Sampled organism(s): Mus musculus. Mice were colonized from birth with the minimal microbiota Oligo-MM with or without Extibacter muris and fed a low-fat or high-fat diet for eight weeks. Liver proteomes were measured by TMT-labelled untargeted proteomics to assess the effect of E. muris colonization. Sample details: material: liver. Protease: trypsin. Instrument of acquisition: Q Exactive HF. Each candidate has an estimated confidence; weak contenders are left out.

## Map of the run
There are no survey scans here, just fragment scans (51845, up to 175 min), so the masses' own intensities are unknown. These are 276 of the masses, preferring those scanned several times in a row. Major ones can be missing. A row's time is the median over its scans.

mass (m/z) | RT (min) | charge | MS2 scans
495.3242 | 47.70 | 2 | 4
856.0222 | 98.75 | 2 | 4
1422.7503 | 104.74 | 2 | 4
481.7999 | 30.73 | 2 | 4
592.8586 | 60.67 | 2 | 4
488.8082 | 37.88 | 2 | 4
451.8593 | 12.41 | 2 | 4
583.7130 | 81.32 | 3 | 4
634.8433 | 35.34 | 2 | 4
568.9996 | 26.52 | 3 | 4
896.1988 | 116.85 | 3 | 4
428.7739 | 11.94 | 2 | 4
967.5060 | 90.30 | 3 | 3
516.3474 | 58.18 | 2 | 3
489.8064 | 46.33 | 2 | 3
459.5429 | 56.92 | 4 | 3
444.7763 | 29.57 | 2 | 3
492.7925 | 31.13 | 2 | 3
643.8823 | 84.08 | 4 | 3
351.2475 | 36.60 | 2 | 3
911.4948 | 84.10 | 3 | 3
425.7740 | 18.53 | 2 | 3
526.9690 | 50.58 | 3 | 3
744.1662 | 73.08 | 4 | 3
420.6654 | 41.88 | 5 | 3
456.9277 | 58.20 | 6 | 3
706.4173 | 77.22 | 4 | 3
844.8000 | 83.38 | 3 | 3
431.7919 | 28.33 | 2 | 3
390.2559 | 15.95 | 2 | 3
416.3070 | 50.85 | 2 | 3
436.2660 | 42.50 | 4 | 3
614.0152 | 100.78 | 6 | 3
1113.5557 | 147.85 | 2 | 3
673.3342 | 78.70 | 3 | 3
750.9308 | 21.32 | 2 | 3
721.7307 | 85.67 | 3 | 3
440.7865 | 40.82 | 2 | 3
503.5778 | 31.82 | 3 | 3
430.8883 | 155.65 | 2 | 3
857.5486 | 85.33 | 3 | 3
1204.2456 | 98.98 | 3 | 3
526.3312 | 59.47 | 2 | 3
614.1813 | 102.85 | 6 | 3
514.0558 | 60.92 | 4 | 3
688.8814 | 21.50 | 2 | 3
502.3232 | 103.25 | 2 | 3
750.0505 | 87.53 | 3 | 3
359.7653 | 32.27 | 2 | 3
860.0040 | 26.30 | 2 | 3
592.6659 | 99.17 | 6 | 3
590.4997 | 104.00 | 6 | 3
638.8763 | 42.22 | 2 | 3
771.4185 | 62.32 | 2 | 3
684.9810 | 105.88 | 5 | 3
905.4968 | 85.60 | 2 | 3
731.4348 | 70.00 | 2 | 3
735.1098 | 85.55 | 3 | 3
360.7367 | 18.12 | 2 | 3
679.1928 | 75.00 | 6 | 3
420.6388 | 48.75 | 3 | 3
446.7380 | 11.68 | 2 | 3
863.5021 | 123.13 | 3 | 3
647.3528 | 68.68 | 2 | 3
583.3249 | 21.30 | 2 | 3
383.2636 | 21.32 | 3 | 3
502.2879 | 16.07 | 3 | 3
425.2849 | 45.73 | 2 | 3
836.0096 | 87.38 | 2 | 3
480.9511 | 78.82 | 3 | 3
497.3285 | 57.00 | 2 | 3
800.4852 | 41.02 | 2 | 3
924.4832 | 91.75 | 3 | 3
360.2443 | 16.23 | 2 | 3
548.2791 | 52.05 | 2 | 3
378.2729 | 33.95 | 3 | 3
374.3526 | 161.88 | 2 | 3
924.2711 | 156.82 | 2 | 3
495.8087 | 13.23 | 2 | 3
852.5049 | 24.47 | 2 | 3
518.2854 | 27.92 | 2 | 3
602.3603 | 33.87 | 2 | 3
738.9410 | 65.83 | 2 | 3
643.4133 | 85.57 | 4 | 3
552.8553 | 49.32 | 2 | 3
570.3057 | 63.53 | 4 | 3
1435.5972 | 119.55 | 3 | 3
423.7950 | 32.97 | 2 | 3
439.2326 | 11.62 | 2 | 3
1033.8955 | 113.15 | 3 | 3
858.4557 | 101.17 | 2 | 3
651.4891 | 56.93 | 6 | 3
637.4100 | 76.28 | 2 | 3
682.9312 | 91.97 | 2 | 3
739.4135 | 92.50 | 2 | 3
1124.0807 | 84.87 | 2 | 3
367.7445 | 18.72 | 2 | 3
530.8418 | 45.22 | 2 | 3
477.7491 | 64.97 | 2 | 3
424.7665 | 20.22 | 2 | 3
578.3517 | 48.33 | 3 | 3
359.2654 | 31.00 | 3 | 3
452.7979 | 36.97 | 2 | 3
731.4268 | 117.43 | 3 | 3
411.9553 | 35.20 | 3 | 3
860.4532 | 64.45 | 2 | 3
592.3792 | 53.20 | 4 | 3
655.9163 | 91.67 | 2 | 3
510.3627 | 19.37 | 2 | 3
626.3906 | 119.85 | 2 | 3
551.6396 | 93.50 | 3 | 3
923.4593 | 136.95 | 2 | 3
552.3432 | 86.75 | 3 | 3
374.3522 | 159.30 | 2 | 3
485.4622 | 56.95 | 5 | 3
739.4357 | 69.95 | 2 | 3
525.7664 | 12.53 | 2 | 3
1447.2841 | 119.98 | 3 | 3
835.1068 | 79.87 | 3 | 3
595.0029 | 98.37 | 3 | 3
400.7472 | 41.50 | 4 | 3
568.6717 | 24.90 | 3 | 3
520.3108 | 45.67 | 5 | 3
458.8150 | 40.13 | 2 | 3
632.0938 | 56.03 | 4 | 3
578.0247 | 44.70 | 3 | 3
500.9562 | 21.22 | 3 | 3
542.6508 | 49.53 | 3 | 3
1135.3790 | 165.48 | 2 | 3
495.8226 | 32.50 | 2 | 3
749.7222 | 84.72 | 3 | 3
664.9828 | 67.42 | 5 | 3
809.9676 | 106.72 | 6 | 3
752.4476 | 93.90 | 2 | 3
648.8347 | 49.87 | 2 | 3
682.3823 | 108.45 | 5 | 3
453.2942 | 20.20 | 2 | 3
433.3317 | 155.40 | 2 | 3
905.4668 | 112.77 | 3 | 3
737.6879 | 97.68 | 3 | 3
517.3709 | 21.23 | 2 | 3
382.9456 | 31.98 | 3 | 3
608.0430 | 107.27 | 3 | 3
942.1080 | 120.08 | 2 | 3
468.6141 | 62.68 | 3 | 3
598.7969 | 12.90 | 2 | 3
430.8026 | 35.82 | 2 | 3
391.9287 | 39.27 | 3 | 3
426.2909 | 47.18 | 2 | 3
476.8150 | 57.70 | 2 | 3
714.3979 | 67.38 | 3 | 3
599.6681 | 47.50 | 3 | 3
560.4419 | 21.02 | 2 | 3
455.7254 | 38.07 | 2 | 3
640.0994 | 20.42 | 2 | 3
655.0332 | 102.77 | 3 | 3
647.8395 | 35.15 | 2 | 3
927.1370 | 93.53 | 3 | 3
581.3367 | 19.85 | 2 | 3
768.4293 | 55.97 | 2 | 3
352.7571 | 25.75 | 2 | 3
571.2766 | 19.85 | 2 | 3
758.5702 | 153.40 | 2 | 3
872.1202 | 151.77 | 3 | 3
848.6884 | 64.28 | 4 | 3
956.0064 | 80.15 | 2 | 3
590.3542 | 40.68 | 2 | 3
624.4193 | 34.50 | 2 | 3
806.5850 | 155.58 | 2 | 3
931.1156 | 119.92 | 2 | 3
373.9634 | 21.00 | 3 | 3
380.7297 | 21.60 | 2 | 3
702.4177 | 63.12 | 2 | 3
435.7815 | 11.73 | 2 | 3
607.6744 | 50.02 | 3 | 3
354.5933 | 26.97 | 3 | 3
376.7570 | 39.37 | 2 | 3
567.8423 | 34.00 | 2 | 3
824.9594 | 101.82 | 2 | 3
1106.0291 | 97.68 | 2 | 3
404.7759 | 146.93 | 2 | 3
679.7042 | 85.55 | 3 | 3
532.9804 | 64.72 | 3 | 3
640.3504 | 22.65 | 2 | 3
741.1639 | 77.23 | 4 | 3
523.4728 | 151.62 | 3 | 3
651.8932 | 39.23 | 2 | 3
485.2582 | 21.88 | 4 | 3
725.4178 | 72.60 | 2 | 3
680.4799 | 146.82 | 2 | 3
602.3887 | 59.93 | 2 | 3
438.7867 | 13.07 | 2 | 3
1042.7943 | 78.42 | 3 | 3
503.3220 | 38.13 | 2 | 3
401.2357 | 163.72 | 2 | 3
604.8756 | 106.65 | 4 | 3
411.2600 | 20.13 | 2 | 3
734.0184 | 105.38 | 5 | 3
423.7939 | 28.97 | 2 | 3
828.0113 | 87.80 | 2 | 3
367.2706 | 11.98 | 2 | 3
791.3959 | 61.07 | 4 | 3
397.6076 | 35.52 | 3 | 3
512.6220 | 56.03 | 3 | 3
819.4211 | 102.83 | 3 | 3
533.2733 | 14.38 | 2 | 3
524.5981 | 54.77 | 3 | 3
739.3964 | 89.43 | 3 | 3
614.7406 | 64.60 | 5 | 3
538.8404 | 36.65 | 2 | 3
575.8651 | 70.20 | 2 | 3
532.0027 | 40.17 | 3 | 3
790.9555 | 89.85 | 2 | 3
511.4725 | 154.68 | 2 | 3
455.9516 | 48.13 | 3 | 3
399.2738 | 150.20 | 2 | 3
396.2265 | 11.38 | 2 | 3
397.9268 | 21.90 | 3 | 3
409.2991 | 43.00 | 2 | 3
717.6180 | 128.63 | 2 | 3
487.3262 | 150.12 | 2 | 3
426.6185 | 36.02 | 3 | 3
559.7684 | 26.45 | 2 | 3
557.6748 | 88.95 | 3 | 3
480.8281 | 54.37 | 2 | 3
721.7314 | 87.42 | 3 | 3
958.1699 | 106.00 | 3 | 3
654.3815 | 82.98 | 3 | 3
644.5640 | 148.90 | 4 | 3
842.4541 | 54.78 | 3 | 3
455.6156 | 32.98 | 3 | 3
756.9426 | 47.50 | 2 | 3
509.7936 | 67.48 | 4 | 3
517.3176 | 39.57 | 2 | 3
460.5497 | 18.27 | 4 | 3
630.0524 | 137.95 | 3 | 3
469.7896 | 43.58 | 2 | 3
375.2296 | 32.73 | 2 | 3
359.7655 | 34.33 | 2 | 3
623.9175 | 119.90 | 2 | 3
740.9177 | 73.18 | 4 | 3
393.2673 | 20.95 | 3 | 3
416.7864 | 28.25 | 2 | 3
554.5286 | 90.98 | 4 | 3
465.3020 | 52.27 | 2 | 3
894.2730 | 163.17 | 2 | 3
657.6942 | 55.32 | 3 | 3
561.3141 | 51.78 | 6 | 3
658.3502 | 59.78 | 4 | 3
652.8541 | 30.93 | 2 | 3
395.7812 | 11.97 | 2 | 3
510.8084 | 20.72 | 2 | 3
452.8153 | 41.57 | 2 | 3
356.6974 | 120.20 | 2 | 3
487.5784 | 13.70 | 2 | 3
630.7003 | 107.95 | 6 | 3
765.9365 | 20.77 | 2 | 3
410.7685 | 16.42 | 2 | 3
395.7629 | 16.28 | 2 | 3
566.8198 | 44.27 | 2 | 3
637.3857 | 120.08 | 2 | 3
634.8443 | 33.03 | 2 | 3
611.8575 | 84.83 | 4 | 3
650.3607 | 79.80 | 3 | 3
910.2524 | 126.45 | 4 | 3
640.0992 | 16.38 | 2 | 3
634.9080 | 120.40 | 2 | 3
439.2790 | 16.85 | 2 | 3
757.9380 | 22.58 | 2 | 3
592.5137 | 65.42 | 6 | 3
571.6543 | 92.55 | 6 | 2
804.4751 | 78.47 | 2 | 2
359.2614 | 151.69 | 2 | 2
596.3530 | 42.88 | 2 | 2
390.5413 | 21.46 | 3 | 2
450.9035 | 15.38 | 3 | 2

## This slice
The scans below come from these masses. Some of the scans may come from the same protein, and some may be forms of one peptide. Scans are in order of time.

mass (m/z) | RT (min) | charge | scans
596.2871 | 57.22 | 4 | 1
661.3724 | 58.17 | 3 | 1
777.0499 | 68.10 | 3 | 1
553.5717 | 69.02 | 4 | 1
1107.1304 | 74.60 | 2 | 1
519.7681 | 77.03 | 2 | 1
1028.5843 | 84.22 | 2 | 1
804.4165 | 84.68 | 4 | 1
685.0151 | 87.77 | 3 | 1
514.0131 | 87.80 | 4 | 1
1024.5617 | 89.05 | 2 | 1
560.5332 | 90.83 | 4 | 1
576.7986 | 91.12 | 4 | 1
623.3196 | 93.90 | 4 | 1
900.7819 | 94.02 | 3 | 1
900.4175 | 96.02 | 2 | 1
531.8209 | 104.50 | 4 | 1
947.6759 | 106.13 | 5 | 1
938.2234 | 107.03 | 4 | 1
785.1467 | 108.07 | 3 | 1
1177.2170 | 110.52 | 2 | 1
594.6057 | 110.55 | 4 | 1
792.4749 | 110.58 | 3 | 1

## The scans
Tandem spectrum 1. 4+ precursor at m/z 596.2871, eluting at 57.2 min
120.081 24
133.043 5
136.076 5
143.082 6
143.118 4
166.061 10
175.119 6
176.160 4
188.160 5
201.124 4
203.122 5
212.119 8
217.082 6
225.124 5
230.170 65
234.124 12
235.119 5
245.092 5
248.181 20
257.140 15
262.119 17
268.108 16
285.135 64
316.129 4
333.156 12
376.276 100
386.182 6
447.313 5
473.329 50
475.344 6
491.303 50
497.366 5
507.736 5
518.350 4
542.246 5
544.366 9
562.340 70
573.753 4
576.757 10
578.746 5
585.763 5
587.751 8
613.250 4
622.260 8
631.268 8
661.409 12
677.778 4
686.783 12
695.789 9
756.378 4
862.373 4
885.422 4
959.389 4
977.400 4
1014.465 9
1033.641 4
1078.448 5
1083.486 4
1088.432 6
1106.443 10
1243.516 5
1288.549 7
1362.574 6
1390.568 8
Peak assignments: 376.276 y1; 491.303 y2; 562.340 y3; 661.409 y4; 285.135 b2; 386.182 b3; 756.378 b6; 885.422 b7; 1014.465 b8; 507.736 b8 2+; 587.751 b9 2+; 631.268 b10 2+; 1390.568 b11; 695.789 b11 2+; 234.124 b4-H2O 2+; 578.746 b9-H2O 2+; 1243.516 b10-H2O; 622.260 b10-H2O 2+; 686.783 b11-H2O 2+; 257.140 a2; 1362.574 a11; 201.124 internal TV; 217.082 internal SE; 120.081 F immonium; 133.043 C(cam) immonium; 230.170 tag ion
ID: FHTVRDEEC[Carbamidomethyl]SELSMVADK[TMT6plex]
Match probability: 0.99
Source protein: Major urinary protein 11 (Mup11, P04938) (or a close relative)

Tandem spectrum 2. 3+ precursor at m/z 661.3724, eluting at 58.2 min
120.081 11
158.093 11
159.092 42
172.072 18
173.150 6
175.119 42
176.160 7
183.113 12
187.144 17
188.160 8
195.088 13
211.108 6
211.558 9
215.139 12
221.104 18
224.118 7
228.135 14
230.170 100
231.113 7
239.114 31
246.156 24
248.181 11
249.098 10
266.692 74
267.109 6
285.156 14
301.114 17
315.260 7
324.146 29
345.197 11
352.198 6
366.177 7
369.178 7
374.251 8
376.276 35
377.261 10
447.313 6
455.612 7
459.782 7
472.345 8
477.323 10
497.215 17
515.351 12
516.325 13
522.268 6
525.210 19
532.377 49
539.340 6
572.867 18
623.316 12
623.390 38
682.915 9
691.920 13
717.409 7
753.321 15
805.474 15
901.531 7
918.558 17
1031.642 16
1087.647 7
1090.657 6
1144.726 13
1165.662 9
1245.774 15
Peak assignments: 175.119 y1; 532.377 y2; 266.692 y2 2+; 805.474 y5; 918.558 y6; 459.782 y6 2+; 1031.642 y7; 516.325 y7 2+; 1144.726 y8; 572.867 y8 2+; 1245.774 y9; 623.390 y9 2+; 691.920 y10 2+; 228.135 b2; 285.156 b3; 158.093 y1-NH3; 515.351 y2-NH3; 717.409 y4-NH3; 901.531 y6-NH3; 682.915 y10-H2O 2+; 211.108 b2-NH3; 172.072 internal NG; 187.144 internal TI-CO; 215.139 internal TI; 221.104 internal HT-H2O; 239.114 internal HT; 301.114 internal NGE; 324.146 internal WH; 352.198 internal HTI; 159.092 W immonium; 230.170 tag ion
ID: INGEWHTIILASDK[TMT6plex]R
Match probability: 0.99
Source protein: Major urinary protein 11 (Mup11, P04938) (or a close relative)

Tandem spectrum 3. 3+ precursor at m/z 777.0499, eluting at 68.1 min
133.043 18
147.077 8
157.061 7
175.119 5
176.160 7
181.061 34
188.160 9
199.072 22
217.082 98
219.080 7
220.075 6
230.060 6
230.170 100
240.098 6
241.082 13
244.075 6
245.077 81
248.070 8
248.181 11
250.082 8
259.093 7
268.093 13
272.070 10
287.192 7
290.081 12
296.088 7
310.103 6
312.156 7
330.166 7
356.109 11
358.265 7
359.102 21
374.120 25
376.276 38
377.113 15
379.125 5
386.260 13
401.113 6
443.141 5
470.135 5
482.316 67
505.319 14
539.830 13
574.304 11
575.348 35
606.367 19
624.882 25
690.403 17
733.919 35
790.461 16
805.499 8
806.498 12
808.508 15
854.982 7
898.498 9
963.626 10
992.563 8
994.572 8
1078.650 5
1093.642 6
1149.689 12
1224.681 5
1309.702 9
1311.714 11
Peak assignments: 376.276 y1; 505.319 y2; 606.367 y3; 963.626 y4; 482.316 y4 2+; 1078.650 y5; 539.830 y5 2+; 1149.689 y6; 575.348 y6 2+; 624.882 y7 2+; 690.403 y8 2+; 733.919 y9 2+; 790.461 y10 2+; 854.982 y11 2+; 898.498 y12 2+; 245.077 b2; 374.120 b3; 358.265 y1-H2O; 356.109 b3-H2O; 217.082 a2; 219.080 internal SM; 220.075 internal C[Carbamidomethyl]S-CO; 230.060 internal C[Carbamidomethyl]S-H2O; 241.082 internal EE-H2O; 248.070 internal C[Carbamidomethyl]S; 259.093 internal EE; 272.070 internal EC[Carbamidomethyl]-H2O; 290.081 internal EC[Carbamidomethyl]; 312.156 internal SEL-H2O; 330.166 internal SEL; 359.102 internal EC[Carbamidomethyl]S-H2O; 377.113 internal EC[Carbamidomethyl]S; 133.043 C(cam) immonium; 230.170 tag ion
ID: DEEC[Carbamidomethyl]SELSMVADK[TMT6plex]TEK[TMT6plex]
Match probability: 0.99
Source protein: Major urinary protein 11 (Mup11, P04938) (or a close relative)

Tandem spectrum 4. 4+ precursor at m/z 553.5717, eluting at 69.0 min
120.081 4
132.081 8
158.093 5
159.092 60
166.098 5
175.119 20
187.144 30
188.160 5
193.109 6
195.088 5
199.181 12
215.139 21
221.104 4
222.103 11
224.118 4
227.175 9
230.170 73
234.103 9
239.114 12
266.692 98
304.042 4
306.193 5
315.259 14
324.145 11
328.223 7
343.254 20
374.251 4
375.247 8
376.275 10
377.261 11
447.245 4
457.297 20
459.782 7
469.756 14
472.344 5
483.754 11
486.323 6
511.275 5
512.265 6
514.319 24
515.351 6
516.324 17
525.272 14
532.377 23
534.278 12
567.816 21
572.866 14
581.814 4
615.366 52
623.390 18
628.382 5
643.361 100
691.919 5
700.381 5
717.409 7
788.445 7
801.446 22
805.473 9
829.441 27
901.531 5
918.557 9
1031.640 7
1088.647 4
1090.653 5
Relative to scan 2, this peptide measures about 229.16 Da heavier. The peaks in common include scan 2's y5, y6, y6 2+, y7, y7 2+, y8 2+, y9 2+ and y10 2+. Shifted by that mass: scan 2's b2 to 457.297, b3 to 514.319.
Peak assignments: 175.119 y1; 532.377 y2; 266.692 y2 2+; 805.473 y5; 918.557 y6; 459.782 y6 2+; 1031.640 y7; 516.324 y7 2+; 572.866 y8 2+; 623.390 y9 2+; 691.919 y10 2+; 343.254 b1; 457.297 b2; 514.319 b3; 643.361 b4; 829.441 b5; 483.754 b6 2+; 534.278 b7 2+; 158.093 y1-NH3; 515.351 y2-NH3; 717.409 y4-NH3; 788.445 y5-NH3; 901.531 y6-NH3; 525.272 b7-H2O 2+; 581.814 b8-H2O 2+; 315.259 a1; 486.323 a3; 615.366 a4; 801.446 a5; 187.144 internal TI-CO; 199.181 internal II-CO; 215.139 internal TI; 221.104 internal HT-H2O; 227.175 internal II; 239.114 internal HT; 324.145 internal WH; 328.223 internal TII; 159.092 W immonium; 230.170 tag ion
ID: [TMT6plex]-INGEWHTIILASDK[TMT6plex]R
Match probability: 0.99
Source protein: Major urinary protein 11 (Mup11, P04938) (or a close relative)

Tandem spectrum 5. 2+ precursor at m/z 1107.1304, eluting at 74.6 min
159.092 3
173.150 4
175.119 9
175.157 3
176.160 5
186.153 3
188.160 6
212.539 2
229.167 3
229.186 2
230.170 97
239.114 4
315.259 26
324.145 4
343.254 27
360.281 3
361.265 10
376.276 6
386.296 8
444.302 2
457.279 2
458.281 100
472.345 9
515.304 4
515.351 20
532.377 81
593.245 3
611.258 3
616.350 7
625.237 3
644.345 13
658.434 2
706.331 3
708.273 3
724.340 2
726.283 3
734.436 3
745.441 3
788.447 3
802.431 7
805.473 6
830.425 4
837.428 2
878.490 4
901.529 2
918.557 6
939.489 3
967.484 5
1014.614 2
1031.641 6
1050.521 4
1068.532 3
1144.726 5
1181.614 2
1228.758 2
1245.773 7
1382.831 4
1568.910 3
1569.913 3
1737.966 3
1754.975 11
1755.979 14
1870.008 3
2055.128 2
Peak assignments: 175.119 y1; 532.377 y2; 734.436 y4; 805.473 y5; 918.557 y6; 1031.641 y7; 1144.726 y8; 1245.773 y9; 1382.831 y10; 1568.910 y11; 1754.975 y13; 1870.008 y14; 343.254 b1; 458.281 b2; 515.304 b3; 644.345 b4; 830.425 b5; 967.484 b6; 1068.532 b7; 1181.614 b8; 515.351 y2-NH3; 788.447 y5-NH3; 901.529 y6-NH3; 1014.614 y7-NH3; 1228.758 y9-NH3; 1050.521 b7-H2O; 315.259 a1; 616.350 a4; 802.431 a5; 939.489 a6; 239.114 internal HT; 324.145 internal WH; 159.092 W immonium; 230.170 tag ion; 1569.913 y11 13C; 1755.979 y13 13C
ID: [TMT6plex]-IN[Deamidated]GEWHTIILASDK[TMT6plex]R via the M+1 peak
Match probability: 0.90
Source protein: Major urinary protein 11 (Mup11, P04938) (or a close relative)

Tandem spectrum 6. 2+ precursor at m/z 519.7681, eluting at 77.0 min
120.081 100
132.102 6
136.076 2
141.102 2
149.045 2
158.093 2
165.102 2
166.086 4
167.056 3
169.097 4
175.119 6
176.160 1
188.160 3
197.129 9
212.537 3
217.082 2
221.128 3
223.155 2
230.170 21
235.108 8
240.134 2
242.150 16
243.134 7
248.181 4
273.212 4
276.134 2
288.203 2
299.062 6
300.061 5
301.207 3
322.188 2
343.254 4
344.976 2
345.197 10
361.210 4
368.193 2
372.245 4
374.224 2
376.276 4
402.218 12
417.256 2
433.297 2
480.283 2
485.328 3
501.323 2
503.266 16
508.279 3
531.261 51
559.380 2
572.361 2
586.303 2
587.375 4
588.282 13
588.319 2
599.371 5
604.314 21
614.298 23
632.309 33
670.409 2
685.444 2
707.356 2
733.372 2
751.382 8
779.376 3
Peak assignments: 132.102 y1; 508.279 y4; 345.197 b1; 402.218 b2; 531.261 b3; 632.309 b4; 779.376 b5; 242.150 y2-H2O; 243.134 y2-NH3; 614.298 b4-H2O; 374.224 a2; 503.266 a3; 604.314 a4; 751.382 a5; 276.134 internal FQ; 120.081 F immonium; 230.170 tag ion
ID: [TMT6plex]-DGETFQL
Match probability: 0.98
Source protein: Major urinary protein 11 (Mup11, P04938) (or a close relative)

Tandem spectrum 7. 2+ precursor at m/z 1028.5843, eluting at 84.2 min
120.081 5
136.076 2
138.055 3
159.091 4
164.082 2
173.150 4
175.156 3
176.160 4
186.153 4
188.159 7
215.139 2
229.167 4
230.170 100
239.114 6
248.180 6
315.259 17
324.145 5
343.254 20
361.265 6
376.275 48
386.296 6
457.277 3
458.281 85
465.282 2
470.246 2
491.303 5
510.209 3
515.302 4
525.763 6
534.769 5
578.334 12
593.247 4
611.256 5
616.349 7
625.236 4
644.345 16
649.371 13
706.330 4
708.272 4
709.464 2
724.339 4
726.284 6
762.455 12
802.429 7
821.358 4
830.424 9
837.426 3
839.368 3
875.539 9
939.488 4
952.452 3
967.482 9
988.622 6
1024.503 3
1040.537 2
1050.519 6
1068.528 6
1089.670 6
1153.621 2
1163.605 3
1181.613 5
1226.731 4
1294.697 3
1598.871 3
Peak assignments: 376.275 y1; 491.303 y2; 578.334 y3; 649.371 y4; 762.455 y5; 875.539 y6; 988.622 y7; 1089.670 y8; 1226.731 y9; 1598.871 y12; 343.254 b1; 458.281 b2; 515.302 b3; 644.345 b4; 830.424 b5; 967.482 b6; 1068.528 b7; 534.769 b7 2+; 1181.613 b8; 1294.697 b9; 1050.519 b7-H2O; 525.763 b7-H2O 2+; 1163.605 b8-H2O; 315.259 a1; 616.349 a4; 802.429 a5; 939.488 a6; 1040.537 a7; 1153.621 a8; 215.139 internal TI; 239.114 internal HT; 324.145 internal WH; 465.282 internal HTII; 510.209 internal GEWH; 159.091 W immonium; 230.170 tag ion
ID: [TMT6plex]-IN[Deamidated]GEWHTIILASDK[TMT6plex]
Match probability: 0.90
Source protein: Major urinary protein 11 (Mup11, P04938) (or a close relative)

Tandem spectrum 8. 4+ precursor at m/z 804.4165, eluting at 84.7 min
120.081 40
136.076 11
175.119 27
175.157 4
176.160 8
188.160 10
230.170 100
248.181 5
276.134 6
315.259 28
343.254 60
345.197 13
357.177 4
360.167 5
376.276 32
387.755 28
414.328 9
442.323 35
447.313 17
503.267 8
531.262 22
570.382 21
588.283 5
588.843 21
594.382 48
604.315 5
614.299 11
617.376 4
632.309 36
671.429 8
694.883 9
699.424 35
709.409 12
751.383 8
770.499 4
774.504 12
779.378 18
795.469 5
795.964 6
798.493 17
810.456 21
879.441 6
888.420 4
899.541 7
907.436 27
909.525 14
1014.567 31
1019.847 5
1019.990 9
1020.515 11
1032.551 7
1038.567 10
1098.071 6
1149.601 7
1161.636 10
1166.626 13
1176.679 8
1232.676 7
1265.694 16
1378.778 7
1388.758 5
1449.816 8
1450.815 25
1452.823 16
Relative to scan 6, this peptide measures about 2176.12 Da heavier. Recurring here: scan 6's b1, b3, b4 and b5.
Peak assignments: 175.119 y1; 774.504 y4; 387.755 y4 2+; 1176.679 y8; 588.843 y8 2+; 1388.758 y10; 694.883 y10 2+; 1032.551 y16 2+; 1098.071 y17 2+; 345.197 b1; 531.262 b3; 632.309 b4; 779.378 b5; 907.436 b6; 1020.515 b7; 1019.990 b16 2+; 614.299 b4-H2O; 503.267 a3; 604.315 a4; 751.383 a5; 879.441 a6; 120.081 F immonium; 136.076 Y immonium; 230.170 tag ion
ID: [TMT6plex]-DGETFQLMGLYGREPDLSSDIK[TMT6plex]ER
Match probability: 0.90
Source protein: Major urinary protein 11 (Mup11, P04938) (or a close relative)
Likely also present: [TMT6plex]-LVQEVTDFAK[TMT6plex], charge 2, m/z 804.48; its peaks: 376.276 y1; 442.323 b2; 447.313 y2; 570.382 b3; 594.382 y3; 699.424 b4; 709.409 y4; 798.493 b5; 810.456 y5; 899.541 b6; 909.525 y6; 1014.567 b7; 1038.567 y7; 1161.636 b8; 1166.626 y8; 1232.676 b9; 1265.694 y9

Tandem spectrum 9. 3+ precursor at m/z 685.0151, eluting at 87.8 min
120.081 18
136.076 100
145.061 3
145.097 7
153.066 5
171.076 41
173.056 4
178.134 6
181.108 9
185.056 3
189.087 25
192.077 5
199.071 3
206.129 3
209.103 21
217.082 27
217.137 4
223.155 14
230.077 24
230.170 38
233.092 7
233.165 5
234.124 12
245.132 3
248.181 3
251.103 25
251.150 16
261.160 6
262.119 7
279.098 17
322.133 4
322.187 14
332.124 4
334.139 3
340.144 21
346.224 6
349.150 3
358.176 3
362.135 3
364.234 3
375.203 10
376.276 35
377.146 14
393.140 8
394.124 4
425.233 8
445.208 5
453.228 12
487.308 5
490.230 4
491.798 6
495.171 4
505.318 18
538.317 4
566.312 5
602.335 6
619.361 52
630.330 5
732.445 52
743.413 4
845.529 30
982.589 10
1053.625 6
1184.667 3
Peak assignments: 376.276 y1; 505.318 y2; 619.361 y3; 732.445 y4; 845.529 y5; 982.589 y6; 491.798 y6 2+; 1053.625 y7; 1184.667 y8; 217.082 b2; 495.171 b4; 487.308 y2-H2O; 602.335 y3-NH3; 199.071 b2-H2O; 362.135 b3-H2O; 189.087 a2; 181.108 internal AH-CO; 209.103 internal AH; 217.137 internal LM-CO; 223.155 internal HL-CO; 230.077 internal DN; 233.165 internal FL-CO; 234.124 internal NF-CO; 245.132 internal LM; 251.103 internal DY-CO; 251.150 internal HL; 261.160 internal FL; 262.119 internal NF; 279.098 internal DY; 322.187 internal AHL; 340.144 internal MAH; 364.234 internal HLI; 375.203 internal NFL; 377.146 internal DNF; 393.140 internal YDN; 394.124 internal DYD; 453.228 internal LMAH; 490.230 internal DNFL; 120.081 F immonium; 136.076 Y immonium; 230.170 tag ion
ID: TDYDNFLMAHLINEK[TMT6plex]
Match probability: 0.99
Source protein: Major urinary protein 11 (Mup11, P04938) (or a close relative)

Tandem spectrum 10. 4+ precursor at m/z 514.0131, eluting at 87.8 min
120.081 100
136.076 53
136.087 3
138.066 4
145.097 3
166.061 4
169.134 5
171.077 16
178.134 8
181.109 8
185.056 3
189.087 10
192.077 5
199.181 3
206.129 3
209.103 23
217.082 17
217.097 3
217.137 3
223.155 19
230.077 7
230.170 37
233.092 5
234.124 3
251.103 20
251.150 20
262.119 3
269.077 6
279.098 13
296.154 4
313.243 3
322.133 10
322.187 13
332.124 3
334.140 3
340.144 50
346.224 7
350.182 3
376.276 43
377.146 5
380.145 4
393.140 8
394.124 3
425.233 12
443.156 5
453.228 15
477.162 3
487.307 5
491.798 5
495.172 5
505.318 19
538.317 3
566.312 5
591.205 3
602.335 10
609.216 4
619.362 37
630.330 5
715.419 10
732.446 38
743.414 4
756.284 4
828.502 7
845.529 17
Same neutral mass as scan 9, in a different charge state and at about the same time. Shared peaks include that scan's b2, b4, y1, y2, y3, y4, y5 and y6 2+.
Peak assignments: 376.276 y1; 505.318 y2; 619.362 y3; 732.446 y4; 845.529 y5; 491.798 y6 2+; 217.082 b2; 380.145 b3; 495.172 b4; 609.216 b5; 756.284 b6; 487.307 y2-H2O; 602.335 y3-NH3; 715.419 y4-NH3; 828.502 y5-NH3; 477.162 b4-H2O; 591.205 b5-H2O; 189.087 a2; 181.109 internal AH-CO; 209.103 internal AH; 223.155 internal HL-CO; 230.077 internal DN; 234.124 internal NF-CO; 251.103 internal DY-CO; 251.150 internal HL; 262.119 internal NF; 279.098 internal DY; 322.187 internal AHL; 340.144 internal MAH; 377.146 internal DNF; 393.140 internal YDN; 394.124 internal DYD; 453.228 internal LMAH; 120.081 F immonium; 136.076 Y immonium; 230.170 tag ion
ID: TDYDNFLMAHLINEK[TMT6plex]
Match probability: 0.99
Source protein: Major urinary protein 11 (Mup11, P04938) (or a close relative)

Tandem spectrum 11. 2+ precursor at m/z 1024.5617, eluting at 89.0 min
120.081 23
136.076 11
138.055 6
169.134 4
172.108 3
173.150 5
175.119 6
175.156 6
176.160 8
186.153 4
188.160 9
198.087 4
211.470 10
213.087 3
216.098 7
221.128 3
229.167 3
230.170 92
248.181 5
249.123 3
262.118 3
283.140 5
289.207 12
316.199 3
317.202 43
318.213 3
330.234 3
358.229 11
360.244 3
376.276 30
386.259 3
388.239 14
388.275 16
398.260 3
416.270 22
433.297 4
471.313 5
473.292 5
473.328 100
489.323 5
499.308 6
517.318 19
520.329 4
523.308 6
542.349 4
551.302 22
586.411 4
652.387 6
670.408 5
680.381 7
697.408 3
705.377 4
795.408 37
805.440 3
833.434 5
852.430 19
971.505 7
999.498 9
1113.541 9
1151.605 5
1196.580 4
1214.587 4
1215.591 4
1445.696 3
Peak assignments: 376.276 y1; 473.328 y2; 586.411 y3; 317.202 b1; 416.270 b2; 517.318 b3; 680.381 b4; 795.408 b5; 852.430 b6; 999.498 b7; 1113.541 b8; 1214.587 b9; 398.260 b2-H2O; 499.308 b3-H2O; 1196.580 b9-H2O; 289.207 a1; 388.275 a2; 489.323 a3; 652.387 a4; 971.505 a7; 198.087 internal NT-H2O; 216.098 internal NT; 221.128 internal TF-CO; 249.123 internal TF; 262.118 internal FN; 120.081 F immonium; 136.076 Y immonium; 230.170 tag ion; 1215.591 b9 13C
ID: [TMT6plex]-SVTYDGFNTFTIPK[TMT6plex]
Match probability: 0.99
Source protein: Major urinary protein 11 (Mup11, P04938) (or a close relative)

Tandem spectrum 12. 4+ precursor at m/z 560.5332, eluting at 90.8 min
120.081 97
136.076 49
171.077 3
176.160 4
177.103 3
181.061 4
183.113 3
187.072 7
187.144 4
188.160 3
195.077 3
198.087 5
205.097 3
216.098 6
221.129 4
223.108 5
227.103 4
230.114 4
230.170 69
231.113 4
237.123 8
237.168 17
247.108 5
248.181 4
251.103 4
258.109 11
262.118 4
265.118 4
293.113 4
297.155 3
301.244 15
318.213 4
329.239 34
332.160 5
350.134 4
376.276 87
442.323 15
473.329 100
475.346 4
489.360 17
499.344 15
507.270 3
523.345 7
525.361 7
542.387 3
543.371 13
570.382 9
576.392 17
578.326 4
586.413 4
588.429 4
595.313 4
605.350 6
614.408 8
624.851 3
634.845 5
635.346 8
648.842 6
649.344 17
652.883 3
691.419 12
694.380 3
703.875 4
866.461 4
Against scan 11, the neutral mass is about 190.99 Da heavier. Shared peaks include scan 11's y1, y2 and y3.
Peak assignments: 376.276 y1; 473.329 y2; 237.168 y2 2+; 586.413 y3; 866.461 y13 2+; 258.109 b3; 230.114 a3; 177.103 internal GF-CO; 187.072 internal GE; 198.087 internal NT-H2O; 205.097 internal GF; 216.098 internal NT; 223.108 internal YS-CO; 237.123 internal TY-CO; 247.108 internal TY-H2O; 251.103 internal YS; 262.118 internal FN; 265.118 internal TY; 293.113 internal EY; 350.134 internal GEY; 120.081 F immonium; 136.076 Y immonium; 230.170 tag ion
ID: AGEYSVTYDGFNTFTIPK[TMT6plex]
Match probability: 0.60
Source protein: Major urinary protein 11 (Mup11, P04938) (or a close relative), if the peptide is right

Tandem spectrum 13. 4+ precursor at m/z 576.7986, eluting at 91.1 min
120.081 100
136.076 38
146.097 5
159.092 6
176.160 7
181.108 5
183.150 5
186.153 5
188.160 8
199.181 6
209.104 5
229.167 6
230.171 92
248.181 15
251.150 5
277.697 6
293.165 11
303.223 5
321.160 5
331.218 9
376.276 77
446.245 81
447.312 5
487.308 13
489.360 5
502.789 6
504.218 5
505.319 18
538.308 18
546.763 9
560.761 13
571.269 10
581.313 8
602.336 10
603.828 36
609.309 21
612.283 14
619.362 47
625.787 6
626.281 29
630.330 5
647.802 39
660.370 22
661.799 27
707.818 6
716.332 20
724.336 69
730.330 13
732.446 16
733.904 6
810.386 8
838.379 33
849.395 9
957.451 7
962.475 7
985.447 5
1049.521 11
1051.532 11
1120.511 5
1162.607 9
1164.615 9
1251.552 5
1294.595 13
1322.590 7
Peak assignments: none made
ID: unknown

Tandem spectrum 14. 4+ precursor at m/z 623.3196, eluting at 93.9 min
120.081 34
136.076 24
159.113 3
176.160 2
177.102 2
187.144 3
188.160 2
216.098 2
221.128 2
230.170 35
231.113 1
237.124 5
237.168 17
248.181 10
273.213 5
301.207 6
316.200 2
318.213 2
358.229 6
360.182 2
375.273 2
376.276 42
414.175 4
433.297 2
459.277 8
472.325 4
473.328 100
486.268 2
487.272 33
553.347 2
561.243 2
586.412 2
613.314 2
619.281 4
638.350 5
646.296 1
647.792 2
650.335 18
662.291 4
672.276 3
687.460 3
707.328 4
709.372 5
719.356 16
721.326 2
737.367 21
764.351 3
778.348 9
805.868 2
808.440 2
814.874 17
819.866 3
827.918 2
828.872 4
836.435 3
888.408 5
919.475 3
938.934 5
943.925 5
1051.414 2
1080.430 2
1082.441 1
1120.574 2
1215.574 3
Peak assignments: none made
ID: unidentified

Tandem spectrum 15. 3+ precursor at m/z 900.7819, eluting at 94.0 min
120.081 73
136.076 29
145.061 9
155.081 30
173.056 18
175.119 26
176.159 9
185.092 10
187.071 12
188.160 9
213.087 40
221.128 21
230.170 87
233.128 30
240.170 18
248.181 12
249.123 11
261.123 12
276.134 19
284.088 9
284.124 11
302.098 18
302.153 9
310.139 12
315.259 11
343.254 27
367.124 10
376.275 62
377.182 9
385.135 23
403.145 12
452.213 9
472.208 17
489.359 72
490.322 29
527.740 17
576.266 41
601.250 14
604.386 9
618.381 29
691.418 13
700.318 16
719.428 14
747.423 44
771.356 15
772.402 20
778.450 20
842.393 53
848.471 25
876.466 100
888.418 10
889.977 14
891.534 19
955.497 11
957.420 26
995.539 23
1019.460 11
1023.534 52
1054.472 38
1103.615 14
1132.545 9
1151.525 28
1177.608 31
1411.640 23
Peak assignments: 376.275 y1; 489.359 y2; 604.386 y3; 691.418 y4; 778.450 y5; 891.534 y6; 1103.615 y8; 889.977 y14 2+; 955.497 y15 2+; 173.056 b2; 302.098 b3; 403.145 b4; 284.088 b3-H2O; 385.135 b4-H2O; 145.061 a2; 302.153 internal LMG; 377.182 internal TFQ; 120.081 F immonium; 136.076 Y immonium; 230.170 tag ion
ID: DGETFQLMGLYGREPDLSSDIK[TMT6plex]
Match probability: 0.99
Source protein: Major urinary protein 11 (Mup11, P04938) (or a close relative)

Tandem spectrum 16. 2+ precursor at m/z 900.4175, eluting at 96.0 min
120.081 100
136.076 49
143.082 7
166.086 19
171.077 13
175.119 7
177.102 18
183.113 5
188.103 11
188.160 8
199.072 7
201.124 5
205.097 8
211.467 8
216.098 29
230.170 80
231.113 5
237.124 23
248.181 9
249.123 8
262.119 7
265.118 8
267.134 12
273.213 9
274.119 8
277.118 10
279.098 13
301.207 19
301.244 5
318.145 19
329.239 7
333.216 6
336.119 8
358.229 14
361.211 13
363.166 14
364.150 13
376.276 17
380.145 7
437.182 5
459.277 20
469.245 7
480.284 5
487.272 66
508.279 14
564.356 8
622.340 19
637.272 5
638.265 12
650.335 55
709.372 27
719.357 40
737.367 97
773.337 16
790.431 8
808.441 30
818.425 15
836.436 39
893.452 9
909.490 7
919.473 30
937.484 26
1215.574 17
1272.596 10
Peak assignments: 166.086 y1; 267.134 y2; 301.207 b1; 358.229 b2; 487.272 b3; 650.335 b4; 737.367 b5; 836.436 b6; 937.484 b7; 1215.574 b9; 1272.596 b10; 249.123 y2-H2O; 363.166 y3-H2O; 364.150 y3-NH3; 719.357 b5-H2O; 818.425 b6-H2O; 919.473 b7-H2O; 273.213 a1; 459.277 a3; 622.340 a4; 709.372 a5; 808.441 a6; 909.490 a7; 177.102 internal GF-CO; 183.113 internal VT-H2O; 188.103 internal NT-CO; 201.124 internal VT; 205.097 internal GF; 216.098 internal NT; 237.124 internal TY-CO; 262.119 internal FN; 265.118 internal TY; 279.098 internal YD; 336.119 internal YDG; 380.145 internal EYS; 120.081 F immonium; 136.076 Y immonium; 230.170 tag ion
ID: [TMT6plex]-AGEYSVTYDGFNTF
Match probability: 0.99
Source protein: Major urinary protein 11 (Mup11, P04938) (or a close relative)

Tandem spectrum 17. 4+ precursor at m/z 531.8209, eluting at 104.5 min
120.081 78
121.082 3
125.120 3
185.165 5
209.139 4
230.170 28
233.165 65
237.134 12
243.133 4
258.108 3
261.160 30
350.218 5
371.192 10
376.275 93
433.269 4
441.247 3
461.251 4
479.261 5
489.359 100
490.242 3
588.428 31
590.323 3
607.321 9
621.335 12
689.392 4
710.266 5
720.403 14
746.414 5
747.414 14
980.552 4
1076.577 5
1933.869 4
Peak assignments: 376.275 y1; 489.359 y2; 588.428 y3; 261.160 b2; 441.247 b7 2+; 980.552 b8; 233.165 a2; 209.139 internal HV-CO; 237.134 internal HV; 243.133 internal LE; 258.108 internal EQ; 350.218 internal IHV; 371.192 internal LEQ; 479.261 internal HVLE; 120.081 F immonium; 230.170 tag ion
ID: LFLEQIHVLENSLVLK[TMT6plex]
Match probability: 0.90
Source protein: Major urinary protein 11 (Mup11, P04938) (or a close relative)

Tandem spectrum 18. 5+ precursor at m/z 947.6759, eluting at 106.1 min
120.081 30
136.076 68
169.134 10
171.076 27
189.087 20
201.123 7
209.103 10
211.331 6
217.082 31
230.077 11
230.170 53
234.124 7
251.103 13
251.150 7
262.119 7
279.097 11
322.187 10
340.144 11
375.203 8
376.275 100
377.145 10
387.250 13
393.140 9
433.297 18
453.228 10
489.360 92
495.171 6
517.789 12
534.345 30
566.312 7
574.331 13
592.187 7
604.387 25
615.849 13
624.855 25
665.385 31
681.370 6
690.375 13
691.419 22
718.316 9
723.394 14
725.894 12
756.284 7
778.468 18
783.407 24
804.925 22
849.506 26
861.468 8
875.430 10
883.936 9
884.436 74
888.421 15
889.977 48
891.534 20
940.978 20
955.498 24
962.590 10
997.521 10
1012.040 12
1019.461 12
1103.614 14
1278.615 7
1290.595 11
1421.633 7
Relative to scan 15, this peptide measures about 2034.02 Da heavier. Recurring here: scan 15's y1, y2, y3, y4, y6, y8, y14 2+ and y15 2+.
Peak assignments: 376.275 y1; 489.360 y2; 604.387 y3; 691.419 y4; 891.534 y6; 1103.614 y8; 723.394 y11 2+; 804.925 y12 2+; 861.468 y13 2+; 889.977 y14 2+; 955.498 y15 2+; 1012.040 y16 2+; 217.082 b2; 495.171 b4; 756.284 b6; 592.187 b5-NH3; 189.087 a2; 201.123 internal LS; 209.103 internal AH; 230.077 internal DN; 234.124 internal NF-CO; 251.103 internal DY-CO; 251.150 internal HL; 262.119 internal NF; 279.097 internal DY; 322.187 internal AHL; 340.144 internal MAH; 375.203 internal NFL; 377.145 internal DNF; 393.140 internal YDN; 453.228 internal LMAH; 120.081 F immonium; 136.076 Y immonium; 230.170 tag ion
ID: TDYDNFLMAHLINEK[TMT6plex]DGETFQLMGLYGREPDLSSDIK[TMT6plex]
Match probability: 0.90
Source protein: Major urinary protein 11 (Mup11, P04938) (or a close relative)

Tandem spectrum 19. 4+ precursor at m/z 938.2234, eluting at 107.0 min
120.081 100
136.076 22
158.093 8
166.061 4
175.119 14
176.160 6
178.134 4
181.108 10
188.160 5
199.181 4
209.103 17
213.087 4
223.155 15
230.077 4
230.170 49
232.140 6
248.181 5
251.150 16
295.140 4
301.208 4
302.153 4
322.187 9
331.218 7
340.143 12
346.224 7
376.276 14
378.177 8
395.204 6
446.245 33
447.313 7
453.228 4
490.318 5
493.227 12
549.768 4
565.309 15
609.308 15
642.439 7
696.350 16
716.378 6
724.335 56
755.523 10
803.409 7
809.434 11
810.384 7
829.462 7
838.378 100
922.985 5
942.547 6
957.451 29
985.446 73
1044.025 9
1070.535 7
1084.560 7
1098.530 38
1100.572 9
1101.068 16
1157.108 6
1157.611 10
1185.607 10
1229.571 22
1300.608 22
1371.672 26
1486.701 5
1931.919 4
Peak assignments: 175.119 y1; 232.140 y2; 395.204 y3; 565.309 y5; 696.350 y6; 809.434 y7; 1084.560 y9; 1185.607 y10; 1371.672 y12; 1486.701 y13; 1044.025 y16 2+; 1100.572 y17 2+; 1157.108 y18 2+; 331.218 b1; 446.245 b2; 609.308 b3; 724.335 b4; 838.378 b5; 985.446 b6; 1098.530 b7; 1229.571 b8; 1300.608 b9; 158.093 y1-NH3; 378.177 y3-NH3; 810.384 a5; 957.451 a6; 1070.535 a7; 181.108 internal AH-CO; 209.103 internal AH; 223.155 internal HL-CO; 230.077 internal DN; 251.150 internal HL; 302.153 internal LMG; 322.187 internal AHL; 340.143 internal MAH; 453.228 internal LMAH; 716.378 internal NEK[TMT6plex]D; 120.081 F immonium; 136.076 Y immonium; 230.170 tag ion; 1101.068 y17 2+ 13C; 1157.611 y18 2+ 13C
ID: [TMT6plex]-TDYDNFLMAHLINEK[TMT6plex]DGETFQLMGLYGR
Match probability: 0.99
Source protein: Major urinary protein 11 (Mup11, P04938) (or a close relative)

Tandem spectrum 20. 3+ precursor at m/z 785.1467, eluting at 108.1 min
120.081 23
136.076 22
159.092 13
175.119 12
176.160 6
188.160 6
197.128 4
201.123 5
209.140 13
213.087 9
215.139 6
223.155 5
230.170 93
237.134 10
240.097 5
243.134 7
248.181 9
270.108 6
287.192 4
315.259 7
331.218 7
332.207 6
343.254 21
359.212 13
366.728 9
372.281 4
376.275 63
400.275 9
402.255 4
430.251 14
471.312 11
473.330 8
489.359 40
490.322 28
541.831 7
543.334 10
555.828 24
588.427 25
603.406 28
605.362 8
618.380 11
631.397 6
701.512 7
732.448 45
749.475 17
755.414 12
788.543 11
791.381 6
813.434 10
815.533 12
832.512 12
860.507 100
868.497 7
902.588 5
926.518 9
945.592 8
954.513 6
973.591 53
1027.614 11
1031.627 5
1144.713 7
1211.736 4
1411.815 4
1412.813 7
Against scan 17, the neutral mass is about 229.16 Da heavier. Shared peaks include scan 17's y1, y2 and y3. Shifted by that mass, divided by the ion's charge: that scan's b2 to 490.322, b7 2+ to 555.828.
Peak assignments: 376.275 y1; 489.359 y2; 588.427 y3; 701.512 y4; 788.543 y5; 902.588 y6; 1031.627 y7; 1144.713 y8; 343.254 b1; 490.322 b2; 603.406 b3; 732.448 b4; 860.507 b5; 973.591 b6; 555.828 b7 2+; 605.362 b8 2+; 315.259 a1; 832.512 a5; 945.592 a6; 201.123 internal SL; 209.140 internal HV-CO; 215.139 internal LE-CO; 237.134 internal HV; 243.134 internal LE; 120.081 F immonium; 230.170 tag ion
ID: [TMT6plex]-LFLEQIHVLENSLVLK[TMT6plex]
Match probability: 0.99
Source protein: Major urinary protein 11 (Mup11, P04938) (or a close relative)

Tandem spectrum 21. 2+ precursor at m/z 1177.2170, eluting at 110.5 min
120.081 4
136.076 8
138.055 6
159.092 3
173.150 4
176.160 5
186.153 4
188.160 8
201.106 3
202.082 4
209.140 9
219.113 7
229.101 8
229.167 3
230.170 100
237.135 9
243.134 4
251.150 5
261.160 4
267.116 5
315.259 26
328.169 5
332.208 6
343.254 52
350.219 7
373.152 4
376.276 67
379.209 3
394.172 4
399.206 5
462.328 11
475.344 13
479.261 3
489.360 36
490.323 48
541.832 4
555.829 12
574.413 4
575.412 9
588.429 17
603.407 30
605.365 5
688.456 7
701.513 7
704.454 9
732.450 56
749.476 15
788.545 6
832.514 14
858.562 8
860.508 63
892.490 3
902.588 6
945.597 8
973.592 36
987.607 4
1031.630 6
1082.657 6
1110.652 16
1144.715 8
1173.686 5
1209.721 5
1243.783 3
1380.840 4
The same neutral mass as scan 20, at another charge, but 2 min later. Shared peaks include scan 20's y1, y2, y3, y4, y5, y6, y7 and y8.
Peak assignments: 376.276 y1; 489.360 y2; 588.429 y3; 701.513 y4; 788.545 y5; 902.588 y6; 1031.630 y7; 1144.715 y8; 1243.783 y9; 1380.840 y10; 343.254 b1; 490.323 b2; 603.407 b3; 732.450 b4; 860.508 b5; 973.592 b6; 1110.652 b7; 1209.721 b8; 605.365 b8 2+; 315.259 a1; 462.328 a2; 575.412 a3; 704.454 a4; 832.514 a5; 945.597 a6; 1082.657 a7; 202.082 internal NS; 209.140 internal HV-CO; 237.135 internal HV; 243.134 internal LE; 251.150 internal IH; 261.160 internal FL; 350.219 internal IHV; 379.209 internal QIH; 479.261 internal HVLE; 120.081 F immonium; 230.170 tag ion
ID: [TMT6plex]-LFLEQIHVLENSLVLK[TMT6plex]
Match probability: 0.99
Source protein: Major urinary protein 11 (Mup11, P04938) (or a close relative)

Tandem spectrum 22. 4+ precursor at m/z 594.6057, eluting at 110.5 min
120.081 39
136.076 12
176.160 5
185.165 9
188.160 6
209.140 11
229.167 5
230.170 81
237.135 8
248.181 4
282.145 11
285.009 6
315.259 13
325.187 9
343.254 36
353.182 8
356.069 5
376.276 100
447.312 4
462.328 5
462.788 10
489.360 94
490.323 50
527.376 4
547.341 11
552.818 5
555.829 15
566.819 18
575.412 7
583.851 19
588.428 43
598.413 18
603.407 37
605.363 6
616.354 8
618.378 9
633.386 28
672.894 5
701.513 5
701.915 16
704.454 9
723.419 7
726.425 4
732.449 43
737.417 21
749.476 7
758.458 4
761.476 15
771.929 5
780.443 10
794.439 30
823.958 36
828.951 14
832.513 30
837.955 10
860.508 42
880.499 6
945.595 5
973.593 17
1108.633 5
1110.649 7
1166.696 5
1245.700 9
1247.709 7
Against scan 21, this peptide measures about 21.97 Da heavier. The peaks in common include scan 21's b5, b6, b7, b8 2+, y1, y2, y3 and y4. Shifted by that mass: that scan's y8 to 1166.696.
Peak assignments: 376.276 y1; 489.360 y2; 588.428 y3; 701.513 y4; 1166.696 y8; 583.851 y8 2+; 633.386 y9 2+; 701.915 y10 2+; 758.458 y11 2+; 343.254 b1; 490.323 b2; 603.407 b3; 732.449 b4; 860.508 b5; 973.593 b6; 1110.649 b7; 555.829 b7 2+; 605.363 b8 2+; 737.417 b10 2+; 794.439 b11 2+; 837.955 b12 2+; 828.951 b12-H2O 2+; 315.259 a1; 462.328 a2; 575.412 a3; 704.454 a4; 832.513 a5; 945.595 a6; 209.140 internal HV-CO; 237.135 internal HV; 120.081 F immonium; 230.170 tag ion
ID: [TMT6plex]-LFLEQIHVLENSLVLK[TMT6plex], carrying a sodium ion in place of a proton (+21.982 Da) at an undetermined site
Match probability: 0.90
Source protein: Major urinary protein 11 (Mup11, P04938) (or a close relative)

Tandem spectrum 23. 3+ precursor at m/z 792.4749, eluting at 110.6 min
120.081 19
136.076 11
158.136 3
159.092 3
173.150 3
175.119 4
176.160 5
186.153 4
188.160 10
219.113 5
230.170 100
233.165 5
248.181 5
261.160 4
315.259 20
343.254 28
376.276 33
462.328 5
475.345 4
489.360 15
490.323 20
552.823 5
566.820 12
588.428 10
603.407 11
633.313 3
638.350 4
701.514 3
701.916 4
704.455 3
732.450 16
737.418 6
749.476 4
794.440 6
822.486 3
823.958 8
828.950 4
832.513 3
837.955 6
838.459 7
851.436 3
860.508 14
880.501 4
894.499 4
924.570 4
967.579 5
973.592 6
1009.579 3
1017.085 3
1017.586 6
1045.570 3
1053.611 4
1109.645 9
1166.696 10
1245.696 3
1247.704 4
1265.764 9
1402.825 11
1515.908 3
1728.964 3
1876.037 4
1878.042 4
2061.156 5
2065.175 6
Same neutral mass as scan 22, at another charge and at about the same time. The peaks in common include scan 22's b11 2+, b12 2+, y1, y2, y3, y4, y8 and y10 2+.
Peak assignments: 376.276 y1; 489.360 y2; 588.428 y3; 701.514 y4; 1053.611 y7; 1166.696 y8; 1265.764 y9; 1402.825 y10; 701.916 y10 2+; 1515.908 y11; 822.486 y12 2+; 1017.085 y15 2+; 343.254 b1; 490.323 b2; 603.407 b3; 732.450 b4; 860.508 b5; 973.592 b6; 737.418 b10 2+; 794.440 b11 2+; 837.955 b12 2+; 894.499 b13 2+; 828.950 b12-H2O 2+; 315.259 a1; 462.328 a2; 704.455 a4; 832.513 a5; 233.165 internal FL-CO; 261.160 internal FL; 120.081 F immonium; 230.170 tag ion; 838.459 b12 2+ 13C; 1017.586 y15 2+ 13C
ID: [TMT6plex]-LFLEQIHVLENSLVLK[TMT6plex], carrying a sodium ion in place of a proton (+21.982 Da) at an undetermined site
Match probability: 0.90
Source protein: Major urinary protein 11 (Mup11, P04938) (or a close relative)

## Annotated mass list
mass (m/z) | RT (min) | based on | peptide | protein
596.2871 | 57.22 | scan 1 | FHTVRDEEC[Carbamidomethyl]SELSMVADK[TMT6plex] | Mup11 (or a close relative)
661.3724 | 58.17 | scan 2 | INGEWHTIILASDK[TMT6plex]R | Mup11 (or a close relative)
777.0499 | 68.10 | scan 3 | DEEC[Carbamidomethyl]SELSMVADK[TMT6plex]TEK[TMT6plex] | Mup11 (or a close relative)
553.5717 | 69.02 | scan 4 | [TMT6plex]-INGEWHTIILASDK[TMT6plex]R | Mup11 (or a close relative)
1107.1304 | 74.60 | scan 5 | [TMT6plex]-IN[Deamidated]GEWHTIILASDK[TMT6plex]R via the M+1 peak | Mup11 (or a close relative)
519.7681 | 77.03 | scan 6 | [TMT6plex]-DGETFQL | Mup11 (or a close relative)
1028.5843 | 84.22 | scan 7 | [TMT6plex]-IN[Deamidated]GEWHTIILASDK[TMT6plex] | Mup11 (or a close relative)
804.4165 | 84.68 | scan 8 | [TMT6plex]-DGETFQLMGLYGREPDLSSDIK[TMT6plex]ER | Mup11 (or a close relative)
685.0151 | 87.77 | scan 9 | TDYDNFLMAHLINEK[TMT6plex] | Mup11 (or a close relative)
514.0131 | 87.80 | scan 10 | TDYDNFLMAHLINEK[TMT6plex] | Mup11 (or a close relative)
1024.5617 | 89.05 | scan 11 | [TMT6plex]-SVTYDGFNTFTIPK[TMT6plex] | Mup11 (or a close relative)
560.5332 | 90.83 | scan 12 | AGEYSVTYDGFNTFTIPK[TMT6plex] (uncertain) | Mup11 (or a close relative), if the peptide is right
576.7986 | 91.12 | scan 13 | unlabelled | -
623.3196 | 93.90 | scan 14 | unlabelled | -
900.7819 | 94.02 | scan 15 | DGETFQLMGLYGREPDLSSDIK[TMT6plex] | Mup11 (or a close relative)
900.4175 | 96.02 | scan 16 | [TMT6plex]-AGEYSVTYDGFNTF | Mup11 (or a close relative)
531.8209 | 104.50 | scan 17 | LFLEQIHVLENSLVLK[TMT6plex] | Mup11 (or a close relative)
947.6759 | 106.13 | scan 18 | TDYDNFLMAHLINEK[TMT6plex]DGETFQLMGLYGREPDLSSDIK[TMT6plex] | Mup11 (or a close relative)
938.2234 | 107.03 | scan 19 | [TMT6plex]-TDYDNFLMAHLINEK[TMT6plex]DGETFQLMGLYGR | Mup11 (or a close relative)
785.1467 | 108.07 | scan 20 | [TMT6plex]-LFLEQIHVLENSLVLK[TMT6plex] | Mup11 (or a close relative)
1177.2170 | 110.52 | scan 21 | [TMT6plex]-LFLEQIHVLENSLVLK[TMT6plex] | Mup11 (or a close relative)
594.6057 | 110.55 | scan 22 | [TMT6plex]-LFLEQIHVLENSLVLK[TMT6plex] + a sodium ion in place of a proton (+21.982 Da) (site open) | Mup11 (or a close relative)
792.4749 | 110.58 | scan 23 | [TMT6plex]-LFLEQIHVLENSLVLK[TMT6plex] plus a sodium ion in place of a proton (+21.982 Da), site not determined | Mup11 (or a close relative)

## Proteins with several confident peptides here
- Scans 1, 2, 3, 4, 5, 6, 7, 8, 9, 10, 11, 15, 16, 17, 18, 19, 20, 21, 22 and 23: 13 peptides of Major urinary protein 11 (Mup11, P04938). These scans cover residues 34-48 and 59-152 of its 181 residues. Each could also come from a close relative. Scan 12 may belong here too.